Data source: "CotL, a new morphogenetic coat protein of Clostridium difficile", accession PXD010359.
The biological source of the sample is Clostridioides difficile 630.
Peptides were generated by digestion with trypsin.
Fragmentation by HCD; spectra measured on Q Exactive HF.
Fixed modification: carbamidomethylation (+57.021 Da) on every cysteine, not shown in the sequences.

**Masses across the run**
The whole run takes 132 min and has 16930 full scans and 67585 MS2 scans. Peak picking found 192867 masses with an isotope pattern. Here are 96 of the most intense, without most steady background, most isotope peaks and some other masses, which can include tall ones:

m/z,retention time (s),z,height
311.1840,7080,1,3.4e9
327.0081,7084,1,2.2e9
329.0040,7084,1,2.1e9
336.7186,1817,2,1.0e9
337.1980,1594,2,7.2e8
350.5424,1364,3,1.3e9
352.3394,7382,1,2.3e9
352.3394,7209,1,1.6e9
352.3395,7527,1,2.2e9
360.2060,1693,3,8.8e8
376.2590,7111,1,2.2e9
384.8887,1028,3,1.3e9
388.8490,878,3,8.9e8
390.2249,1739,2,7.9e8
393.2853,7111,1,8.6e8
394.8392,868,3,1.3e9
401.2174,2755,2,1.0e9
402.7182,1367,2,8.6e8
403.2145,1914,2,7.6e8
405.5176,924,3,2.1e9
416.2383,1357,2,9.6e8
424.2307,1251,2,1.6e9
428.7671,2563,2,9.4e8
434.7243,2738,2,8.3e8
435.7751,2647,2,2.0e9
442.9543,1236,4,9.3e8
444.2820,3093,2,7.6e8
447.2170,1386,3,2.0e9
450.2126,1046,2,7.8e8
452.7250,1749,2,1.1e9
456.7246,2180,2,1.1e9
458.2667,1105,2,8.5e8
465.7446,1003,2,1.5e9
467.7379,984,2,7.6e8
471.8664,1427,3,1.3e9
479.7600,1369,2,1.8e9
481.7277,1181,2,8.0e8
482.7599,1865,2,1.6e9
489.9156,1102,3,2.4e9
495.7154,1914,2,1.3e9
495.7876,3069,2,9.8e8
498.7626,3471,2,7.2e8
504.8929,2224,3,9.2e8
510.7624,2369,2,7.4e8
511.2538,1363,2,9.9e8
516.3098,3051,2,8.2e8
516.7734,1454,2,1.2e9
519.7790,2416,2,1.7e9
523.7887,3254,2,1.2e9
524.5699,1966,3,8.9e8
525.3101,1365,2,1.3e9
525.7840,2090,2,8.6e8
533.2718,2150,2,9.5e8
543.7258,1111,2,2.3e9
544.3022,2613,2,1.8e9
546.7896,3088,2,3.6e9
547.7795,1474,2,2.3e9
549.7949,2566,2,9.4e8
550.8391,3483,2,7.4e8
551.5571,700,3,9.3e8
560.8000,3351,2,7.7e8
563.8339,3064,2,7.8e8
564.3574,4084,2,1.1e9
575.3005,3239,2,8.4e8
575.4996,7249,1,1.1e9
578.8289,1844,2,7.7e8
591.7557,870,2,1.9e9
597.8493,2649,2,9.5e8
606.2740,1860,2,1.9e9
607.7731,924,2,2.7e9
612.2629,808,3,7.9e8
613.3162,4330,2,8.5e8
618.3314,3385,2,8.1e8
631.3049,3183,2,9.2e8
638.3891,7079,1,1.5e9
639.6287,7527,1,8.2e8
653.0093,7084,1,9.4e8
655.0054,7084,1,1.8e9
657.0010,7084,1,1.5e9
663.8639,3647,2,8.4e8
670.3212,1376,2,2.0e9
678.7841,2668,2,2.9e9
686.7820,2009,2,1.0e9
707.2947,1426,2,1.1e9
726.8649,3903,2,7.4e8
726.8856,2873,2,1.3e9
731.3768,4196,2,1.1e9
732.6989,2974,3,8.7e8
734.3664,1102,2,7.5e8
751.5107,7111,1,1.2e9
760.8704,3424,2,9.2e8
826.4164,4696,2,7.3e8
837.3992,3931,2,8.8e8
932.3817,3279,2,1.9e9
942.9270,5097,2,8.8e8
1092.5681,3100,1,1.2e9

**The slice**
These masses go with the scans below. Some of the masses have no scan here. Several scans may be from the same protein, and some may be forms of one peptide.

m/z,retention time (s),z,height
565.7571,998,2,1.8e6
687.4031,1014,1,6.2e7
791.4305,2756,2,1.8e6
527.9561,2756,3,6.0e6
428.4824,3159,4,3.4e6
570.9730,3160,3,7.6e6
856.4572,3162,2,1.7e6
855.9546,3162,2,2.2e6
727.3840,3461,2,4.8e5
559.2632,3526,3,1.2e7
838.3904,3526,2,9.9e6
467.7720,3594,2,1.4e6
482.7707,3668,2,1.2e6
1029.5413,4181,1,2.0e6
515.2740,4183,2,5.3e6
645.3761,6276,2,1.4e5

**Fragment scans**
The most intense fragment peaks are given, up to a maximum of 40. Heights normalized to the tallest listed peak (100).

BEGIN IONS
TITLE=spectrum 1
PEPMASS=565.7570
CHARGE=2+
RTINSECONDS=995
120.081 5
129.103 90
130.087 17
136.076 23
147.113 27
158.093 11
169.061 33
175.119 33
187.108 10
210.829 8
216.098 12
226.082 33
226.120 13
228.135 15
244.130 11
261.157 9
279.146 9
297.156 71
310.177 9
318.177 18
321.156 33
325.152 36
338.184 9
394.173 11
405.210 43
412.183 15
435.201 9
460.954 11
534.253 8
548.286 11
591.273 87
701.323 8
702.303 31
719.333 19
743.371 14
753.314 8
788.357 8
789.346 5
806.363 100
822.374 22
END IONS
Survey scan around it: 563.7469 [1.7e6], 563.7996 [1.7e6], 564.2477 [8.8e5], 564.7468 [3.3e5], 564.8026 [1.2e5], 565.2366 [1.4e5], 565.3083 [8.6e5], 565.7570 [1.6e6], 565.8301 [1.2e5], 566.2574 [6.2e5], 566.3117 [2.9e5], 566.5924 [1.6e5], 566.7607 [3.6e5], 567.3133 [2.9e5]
First choice: AN(-nh3)GVSQGESGNK
Assignment confidence: moderate
Protein: Transmembrane protein (CD630_35220, Q181C2), if the peptide is right
Peaks accounted for: y8 = 806.363, y1-H2O = 129.103, y6 = 591.273, a4 = 297.156, y4 = 405.210, b4 = 325.152, b2 = 169.061, b3 = 226.082, y7-NH3 = 702.303, y1 = 147.113, y7 = 719.333, y3 = 318.177, y1-NH3 = 130.087, b5 = 412.183, internal SQ = 216.098, b5-H2O = 394.173, y2-NH3 = 244.130, internal VS = 187.108, y2 = 261.157, y7-H2O = 701.323, y8-H2O = 788.357, y5 = 534.253, y8-NH3 = 789.346

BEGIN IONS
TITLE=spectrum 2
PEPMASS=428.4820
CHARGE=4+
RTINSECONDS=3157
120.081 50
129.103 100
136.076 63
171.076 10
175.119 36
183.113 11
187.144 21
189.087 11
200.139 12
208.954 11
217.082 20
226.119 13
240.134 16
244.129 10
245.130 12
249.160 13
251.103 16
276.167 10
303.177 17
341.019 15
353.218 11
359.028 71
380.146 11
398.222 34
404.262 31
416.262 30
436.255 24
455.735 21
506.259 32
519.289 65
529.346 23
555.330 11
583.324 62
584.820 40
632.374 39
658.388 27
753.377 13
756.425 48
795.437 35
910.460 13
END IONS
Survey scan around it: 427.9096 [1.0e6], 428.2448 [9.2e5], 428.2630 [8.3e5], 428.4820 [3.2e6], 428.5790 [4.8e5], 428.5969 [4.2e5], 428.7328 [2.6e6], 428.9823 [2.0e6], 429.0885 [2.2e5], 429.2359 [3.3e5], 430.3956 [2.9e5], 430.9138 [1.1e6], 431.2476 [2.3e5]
First choice: EVKPFVTDYIDKTR
Assignment confidence: very high
Protein: Transmembrane protein (CD630_35220, Q181C2)
Peaks accounted for: y4 = 519.289, immonium Y = 136.076, b5-H2O = 583.324, immonium F = 120.081, y5 = 632.374, y1 = 175.119, y6 = 795.437, y6^2 = 398.222, y8^2 = 506.259, y3 = 404.262, b4-H2O = 436.255, y7^2 = 455.735, internal TD = 217.082, y7 = 910.460, internal PF = 245.130, internal TDY = 380.146, internal TD-CO = 189.087, internal DK = 244.129, y2 = 276.167

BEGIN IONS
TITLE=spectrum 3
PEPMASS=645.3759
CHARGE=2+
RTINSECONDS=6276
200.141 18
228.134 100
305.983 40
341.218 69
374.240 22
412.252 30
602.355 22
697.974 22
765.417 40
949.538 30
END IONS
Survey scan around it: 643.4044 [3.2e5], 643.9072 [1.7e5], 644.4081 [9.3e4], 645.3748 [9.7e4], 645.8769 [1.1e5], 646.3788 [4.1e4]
First choice: (carb)-AIIALYVENLK
Assignment confidence: high
Protein: Transmembrane protein (CD630_35220, Q181C2)
Peaks accounted for: b2 = 228.134, b3 = 341.218, y6 = 765.417, b4 = 412.252, y8 = 949.538, y3 = 374.240, y5 = 602.355, a2 = 200.141

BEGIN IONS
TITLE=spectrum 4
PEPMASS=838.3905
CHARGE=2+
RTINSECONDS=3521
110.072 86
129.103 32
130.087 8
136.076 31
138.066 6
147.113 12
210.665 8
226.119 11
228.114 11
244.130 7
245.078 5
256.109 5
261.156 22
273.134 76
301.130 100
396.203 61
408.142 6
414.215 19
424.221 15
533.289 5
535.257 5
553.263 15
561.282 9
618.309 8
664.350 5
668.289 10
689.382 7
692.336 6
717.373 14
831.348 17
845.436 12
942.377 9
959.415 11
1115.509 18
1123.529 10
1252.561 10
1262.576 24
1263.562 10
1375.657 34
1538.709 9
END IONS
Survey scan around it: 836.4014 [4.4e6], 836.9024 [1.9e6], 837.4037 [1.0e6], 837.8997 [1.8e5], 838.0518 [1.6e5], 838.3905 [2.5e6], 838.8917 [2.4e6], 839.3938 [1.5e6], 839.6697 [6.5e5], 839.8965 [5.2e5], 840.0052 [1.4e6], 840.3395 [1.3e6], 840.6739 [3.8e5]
First choice: HYLFGVQYDEYNK
Assignment confidence: very high
Protein: Transmembrane protein (CD630_35220, Q181C2)
Peaks accounted for: b2 = 301.130, immonium H = 110.072, a2 = 273.134, b3-H2O = 396.203, y11 = 1375.657, y1-H2O = 129.103, immonium Y = 136.076, y10 = 1262.576, y2 = 261.156, b3 = 414.215, y9 = 1115.509, y6 = 831.348, y4 = 553.263, y3 = 424.221, b6 = 717.373, b7 = 845.436, y1 = 147.113, y7 = 959.415, y5 = 668.289, b10 = 1252.561, b9 = 1123.529, y12 = 1538.709, b4 = 561.282, y7-NH3 = 942.377, b5 = 618.309, y1-NH3 = 130.087, y2-NH3 = 244.130, a6 = 689.382, internal YDE = 408.142, y4-H2O = 535.257, internal DE = 245.078, a4 = 533.289

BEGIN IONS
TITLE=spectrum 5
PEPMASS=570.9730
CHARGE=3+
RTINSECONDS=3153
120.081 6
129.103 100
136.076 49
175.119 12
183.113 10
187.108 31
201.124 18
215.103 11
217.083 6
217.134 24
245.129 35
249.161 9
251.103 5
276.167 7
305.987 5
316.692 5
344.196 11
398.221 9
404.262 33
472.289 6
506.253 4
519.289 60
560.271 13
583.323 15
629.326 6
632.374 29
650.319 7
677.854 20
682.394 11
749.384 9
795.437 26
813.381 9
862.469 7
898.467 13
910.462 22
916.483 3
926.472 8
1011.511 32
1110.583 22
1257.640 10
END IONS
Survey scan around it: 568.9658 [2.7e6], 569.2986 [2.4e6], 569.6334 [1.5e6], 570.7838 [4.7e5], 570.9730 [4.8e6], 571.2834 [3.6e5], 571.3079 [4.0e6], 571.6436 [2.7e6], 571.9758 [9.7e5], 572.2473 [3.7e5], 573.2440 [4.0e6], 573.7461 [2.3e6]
The same neutral mass as scan 2, at another charge and at about the same time. Shared peaks include that scan's y2, y3, y4, y5, y6, y6^2, y7 and y8^2.
First choice: EVKPFVTDYIDKTR
Assignment confidence: very high
Protein: Transmembrane protein (CD630_35220, Q181C2)
Peaks accounted for: y4 = 519.289, immonium Y = 136.076, internal PF = 245.129, y3 = 404.262, y8 = 1011.511, y5 = 632.374, y6 = 795.437, internal PF-CO = 217.134, y7 = 910.462, y9 = 1110.583, y11^2 = 677.854, a2 = 201.124, b5-H2O = 583.323, internal PFVTD = 560.271, b8-H2O = 898.467, y1 = 175.119, b6-H2O = 682.394, internal PFV = 344.196, y10 = 1257.640, y6^2 = 398.221, y2 = 276.167, immonium F = 120.081, internal VKPF = 472.289, y10^2 = 629.326, internal TD = 217.083, y5^2 = 316.692, y8^2 = 506.253, b8 = 916.483

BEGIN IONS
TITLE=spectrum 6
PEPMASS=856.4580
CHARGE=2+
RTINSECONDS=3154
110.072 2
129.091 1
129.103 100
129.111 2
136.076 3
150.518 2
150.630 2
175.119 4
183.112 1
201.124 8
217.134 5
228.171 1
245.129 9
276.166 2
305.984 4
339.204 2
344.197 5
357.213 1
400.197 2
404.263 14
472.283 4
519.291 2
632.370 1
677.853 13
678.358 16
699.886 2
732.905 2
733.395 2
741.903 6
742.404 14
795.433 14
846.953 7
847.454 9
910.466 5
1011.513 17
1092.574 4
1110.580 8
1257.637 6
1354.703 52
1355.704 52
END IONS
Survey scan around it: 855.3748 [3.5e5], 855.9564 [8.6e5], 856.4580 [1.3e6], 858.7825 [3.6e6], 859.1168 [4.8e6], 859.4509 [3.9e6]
First choice: EVKPFVTDYIDKTR via the M+1 peak
Assignment confidence: very high
Protein: Transmembrane protein (CD630_35220, Q181C2)
Peaks accounted for: y11 M+1 = 1355.704, y11 = 1354.703, y8 = 1011.513, y11^2 M+1 = 678.358, y12^2 M+1 = 742.404, y6 = 795.433, y3 = 404.263, y11^2 = 677.853, precursor-NH3^2 = 847.454, internal PF = 245.129, a2 = 201.124, y9 = 1110.580, precursor-H2O^2 = 846.953, y12^2 = 741.903, y10 = 1257.637, internal PF-CO = 217.134, y7 = 910.466, internal PFV = 344.197, y9-H2O = 1092.574, y1 = 175.119, immonium Y = 136.076, y4 = 519.291, y2 = 276.166, y12-NH3^2 = 733.395, b3-H2O = 339.204, y12-H2O^2 = 732.905, b3 = 357.213, y5 = 632.370, internal VK = 228.171

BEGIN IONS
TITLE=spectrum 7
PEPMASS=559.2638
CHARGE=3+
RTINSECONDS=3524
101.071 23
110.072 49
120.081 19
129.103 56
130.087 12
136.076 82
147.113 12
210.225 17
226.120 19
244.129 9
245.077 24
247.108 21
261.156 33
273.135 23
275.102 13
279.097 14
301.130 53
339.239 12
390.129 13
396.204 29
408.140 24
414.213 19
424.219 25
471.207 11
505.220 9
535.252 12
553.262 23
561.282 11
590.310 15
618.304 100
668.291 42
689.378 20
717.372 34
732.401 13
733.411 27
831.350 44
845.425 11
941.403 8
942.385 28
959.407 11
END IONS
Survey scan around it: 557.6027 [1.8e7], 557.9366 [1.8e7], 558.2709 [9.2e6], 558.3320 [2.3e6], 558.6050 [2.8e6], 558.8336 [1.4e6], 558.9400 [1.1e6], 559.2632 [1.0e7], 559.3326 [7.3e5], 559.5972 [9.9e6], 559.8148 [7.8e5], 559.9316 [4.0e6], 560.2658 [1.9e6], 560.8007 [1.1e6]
The same neutral mass as scan 4, at another charge and at about the same time. Shared peaks include scan 4's b7, y1, y2, y3, y4, y5, y6 and y7.
First choice: HYLFGVQYDEYNK
Assignment confidence: very high
Protein: Transmembrane protein (CD630_35220, Q181C2)
Peaks accounted for: b5 = 618.304, immonium Y = 136.076, y1-H2O = 129.103, b2 = 301.130, immonium H = 110.072, y6 = 831.350, y5 = 668.291, b6 = 717.372, y2 = 261.156, b3-H2O = 396.204, y7-NH3 = 942.385, y3 = 424.219, internal YDE = 408.140, internal DE = 245.077, immonium Q = 101.071, a2 = 273.135, y4 = 553.262, a6 = 689.378, immonium F = 120.081, b3 = 414.213, a5 = 590.310, internal YD = 279.097, internal YDE-H2O = 390.129, y1-NH3 = 130.087, y1 = 147.113, y4-H2O = 535.252, b4 = 561.282, y7-H2O^2 = 471.207, y7 = 959.407, b7 = 845.425, y2-NH3 = 244.129, y7-H2O = 941.403

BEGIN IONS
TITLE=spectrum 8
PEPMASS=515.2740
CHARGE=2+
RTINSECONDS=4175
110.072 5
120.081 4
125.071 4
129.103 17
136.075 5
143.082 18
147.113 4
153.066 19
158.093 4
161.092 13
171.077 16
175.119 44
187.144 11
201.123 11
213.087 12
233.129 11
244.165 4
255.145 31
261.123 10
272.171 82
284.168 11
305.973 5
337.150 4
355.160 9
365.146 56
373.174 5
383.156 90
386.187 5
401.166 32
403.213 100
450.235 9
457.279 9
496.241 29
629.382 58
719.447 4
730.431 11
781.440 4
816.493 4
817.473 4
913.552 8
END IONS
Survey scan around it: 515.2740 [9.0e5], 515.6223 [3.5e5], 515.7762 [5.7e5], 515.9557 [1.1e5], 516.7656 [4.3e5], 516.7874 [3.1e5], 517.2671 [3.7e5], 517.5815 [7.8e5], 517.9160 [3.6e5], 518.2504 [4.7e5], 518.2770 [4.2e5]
First choice: (pyro)-QTSTLLMPR
Assignment confidence: very high
Protein: Transmembrane protein (CD630_35220, Q181C2)
Peaks accounted for: y3 = 403.213, b4-H2O = 383.156, y2 = 272.171, y5 = 629.382, y1 = 175.119, b4 = 401.166, y2-NH3 = 255.145, b5-H2O = 496.241, b2 = 213.087, y6 = 730.431, y3-NH3 = 386.187, a4 = 373.174, y1-NH3 = 158.093

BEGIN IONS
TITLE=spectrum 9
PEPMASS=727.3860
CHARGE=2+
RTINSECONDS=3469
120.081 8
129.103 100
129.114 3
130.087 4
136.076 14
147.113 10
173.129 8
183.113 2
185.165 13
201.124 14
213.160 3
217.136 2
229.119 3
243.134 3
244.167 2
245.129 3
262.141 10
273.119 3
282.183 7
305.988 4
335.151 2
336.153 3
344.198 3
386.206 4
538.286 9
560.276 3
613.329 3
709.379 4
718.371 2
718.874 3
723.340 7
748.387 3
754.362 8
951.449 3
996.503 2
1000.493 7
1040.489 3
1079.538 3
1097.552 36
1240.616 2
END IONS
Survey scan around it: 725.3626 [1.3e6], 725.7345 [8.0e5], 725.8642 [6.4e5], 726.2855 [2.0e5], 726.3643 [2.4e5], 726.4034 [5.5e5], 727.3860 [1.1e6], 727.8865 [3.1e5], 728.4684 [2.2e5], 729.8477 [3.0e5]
Against scan 5, this peptide measures about 257.14 Da lighter. Moved by the same mass: that scan's y4 to 262.141 (y2 here), y6 to 538.286 (y4 here), y8 to 754.362 (y6 here), y10 to 1000.493 (y8 here).
First choice: EVKPFVTDYIDK
Assignment confidence: high
Protein: Transmembrane protein (CD630_35220, Q181C2)
Peaks accounted for: y1-H2O = 129.103, y9 = 1097.552, a2 = 201.124, immonium Y = 136.076, y2 = 262.141, y1 = 147.113, y4 = 538.286, y6 = 754.362, immonium F = 120.081, internal PFVTDY = 723.340, y8 = 1000.493, y1-NH3 = 130.087, y10^2 = 613.329, b9 = 1079.538, internal PF = 245.129, b2 = 229.119, precursor-NH3^2 = 718.874, internal PFV = 344.198, precursor-H2O^2 = 718.371

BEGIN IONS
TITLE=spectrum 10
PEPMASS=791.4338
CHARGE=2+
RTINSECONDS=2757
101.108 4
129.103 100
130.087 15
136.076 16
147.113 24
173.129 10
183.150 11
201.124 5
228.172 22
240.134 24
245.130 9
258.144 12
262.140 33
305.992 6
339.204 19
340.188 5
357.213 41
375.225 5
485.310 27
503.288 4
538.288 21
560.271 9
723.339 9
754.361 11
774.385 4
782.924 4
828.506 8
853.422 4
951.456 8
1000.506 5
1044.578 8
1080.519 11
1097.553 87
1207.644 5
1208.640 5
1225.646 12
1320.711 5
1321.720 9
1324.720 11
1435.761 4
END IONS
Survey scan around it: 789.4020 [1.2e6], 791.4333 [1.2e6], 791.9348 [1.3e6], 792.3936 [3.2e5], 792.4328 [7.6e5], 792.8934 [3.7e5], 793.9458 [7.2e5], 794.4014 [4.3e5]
Compared with scan 9, the neutral mass is about 128.10 Da heavier. Recurring here: that scan's y1, y2, y4, y6, y8 and y9. Shifted by that mass: that scan's b2 to 357.213 (b3 here), b9 to 1207.644 (b10 here).
First choice: KEVKPFVTDYIDK
Assignment confidence: very high
Protein: Transmembrane protein (CD630_35220, Q181C2)
Peaks accounted for: y1-H2O = 129.103, y9 = 1097.553, b3 = 357.213, y2 = 262.140, b4 = 485.310, b2-H2O = 240.134, y1 = 147.113, internal VK = 228.172, y4 = 538.288, b3-H2O = 339.204, immonium Y = 136.076, y1-NH3 = 130.087, y10 = 1225.646, b2 = 258.144, y11 = 1324.720, y9-NH3 = 1080.519, y6 = 754.361, internal VT-CO = 173.129, internal PFVTD = 560.271, internal PF = 245.130, internal PFVTDY = 723.339, b7 = 828.506, b9 = 1044.578, b3-NH3 = 340.188, b11 = 1320.711, internal VT = 201.124, y10-NH3 = 1208.640, y3 = 375.225, b10 = 1207.644, y8 = 1000.506, y7 = 853.422, b12 = 1435.761, a1 = 101.108, precursor-NH3^2 = 782.924

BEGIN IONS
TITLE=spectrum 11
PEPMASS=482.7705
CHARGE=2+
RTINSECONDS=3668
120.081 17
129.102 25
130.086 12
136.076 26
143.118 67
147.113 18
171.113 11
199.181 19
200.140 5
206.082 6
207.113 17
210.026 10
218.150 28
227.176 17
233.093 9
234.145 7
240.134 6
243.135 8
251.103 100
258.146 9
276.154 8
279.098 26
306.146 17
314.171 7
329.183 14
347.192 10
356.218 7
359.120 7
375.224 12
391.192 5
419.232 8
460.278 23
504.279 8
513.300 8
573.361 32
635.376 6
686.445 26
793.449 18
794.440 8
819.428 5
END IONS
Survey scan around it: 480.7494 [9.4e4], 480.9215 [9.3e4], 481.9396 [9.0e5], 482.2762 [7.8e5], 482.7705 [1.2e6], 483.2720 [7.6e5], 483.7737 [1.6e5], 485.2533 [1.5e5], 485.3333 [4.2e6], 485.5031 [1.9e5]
First choice: DYIILEAK
Assignment confidence: very high
Protein: Transmembrane protein (CD630_35220, Q181C2)
Peaks accounted for: a2 = 251.103, y5 = 573.361, y2 = 218.150, immonium Y = 136.076, y6 = 686.445, b2 = 279.098, y1-H2O = 129.102, y4 = 460.278, internal II-CO = 199.181, y1 = 147.113, internal II = 227.176, y3-H2O = 329.183, y1-NH3 = 130.086, y3 = 347.192, internal LE = 243.135, internal ILE = 356.218, internal LEA = 314.171, y2-H2O = 200.140

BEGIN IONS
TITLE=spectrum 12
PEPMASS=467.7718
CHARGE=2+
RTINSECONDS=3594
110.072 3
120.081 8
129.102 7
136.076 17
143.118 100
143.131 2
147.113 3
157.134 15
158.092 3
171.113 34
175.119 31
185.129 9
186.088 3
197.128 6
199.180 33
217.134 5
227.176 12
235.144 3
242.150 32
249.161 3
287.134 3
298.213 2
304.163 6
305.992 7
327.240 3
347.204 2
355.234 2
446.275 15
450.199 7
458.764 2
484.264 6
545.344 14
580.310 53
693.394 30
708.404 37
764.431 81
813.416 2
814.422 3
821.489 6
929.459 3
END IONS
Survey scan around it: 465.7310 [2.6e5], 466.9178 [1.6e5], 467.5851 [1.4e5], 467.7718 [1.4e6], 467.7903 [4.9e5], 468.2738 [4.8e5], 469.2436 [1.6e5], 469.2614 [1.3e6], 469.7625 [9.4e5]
First choice: GIALLYER
Assignment confidence: very high
Protein: Transmembrane protein (CD630_35220, Q181C2)
Peaks accounted for: a2 = 143.118, y6 = 764.431, y4 = 580.310, b2 = 171.113, b3 = 242.150, y1 = 175.119, y5 = 693.394, immonium Y = 136.076, internal IA-CO = 157.134, internal IA = 185.129, y3-NH3 = 450.199, y2 = 304.163, a4 = 327.240, y1-NH3 = 158.092, y2-NH3 = 287.134, y5^2 = 347.204, precursor-H2O^2 = 458.764, internal IAL = 298.213, b4 = 355.234
Likely co-fragmented peptide: LLYVGITR (2+, m/z 467.79): b2 = 227.176, y4 = 446.275, y5 = 545.344, y6 = 708.404, y7 = 821.489

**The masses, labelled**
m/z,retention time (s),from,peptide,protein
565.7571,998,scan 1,AN(-nh3)GVSQGESGNK (uncertain),"Transmembrane protein (Q181C2), if the peptide is right"
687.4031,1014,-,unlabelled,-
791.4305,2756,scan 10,KEVKPFVTDYIDK,Transmembrane protein (Q181C2)
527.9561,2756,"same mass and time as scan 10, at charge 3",KEVKPFVTDYIDK,Transmembrane protein (Q181C2)
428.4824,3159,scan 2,EVKPFVTDYIDKTR,Transmembrane protein (Q181C2)
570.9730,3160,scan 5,EVKPFVTDYIDKTR,Transmembrane protein (Q181C2)
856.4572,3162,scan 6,EVKPFVTDYIDKTR via the M+1 peak,Transmembrane protein (Q181C2)
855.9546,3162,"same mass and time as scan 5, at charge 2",EVKPFVTDYIDKTR,Transmembrane protein (Q181C2)
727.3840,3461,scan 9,EVKPFVTDYIDK,Transmembrane protein (Q181C2)
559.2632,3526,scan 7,HYLFGVQYDEYNK,Transmembrane protein (Q181C2)
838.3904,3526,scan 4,HYLFGVQYDEYNK,Transmembrane protein (Q181C2)
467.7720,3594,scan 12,GIALLYER,Transmembrane protein (Q181C2)
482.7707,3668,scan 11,DYIILEAK,Transmembrane protein (Q181C2)
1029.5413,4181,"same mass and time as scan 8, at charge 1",(pyro)-QTSTLLMPR,Transmembrane protein (Q181C2)
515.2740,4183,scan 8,(pyro)-QTSTLLMPR,Transmembrane protein (Q181C2)
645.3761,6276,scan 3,(carb)-AIIALYVENLK,Transmembrane protein (Q181C2)

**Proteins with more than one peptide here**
- Scans 2, 3, 4, 5, 6, 7, 8, 9, 10, 11 and 12: 8 peptides of Transmembrane protein (CD630_35220, Q181C2). These scans cover residues 10-17, 42-52, 98-105, 285-293, 303-317 and 359-371 of its 423 residues. Scan 1 may belong here too.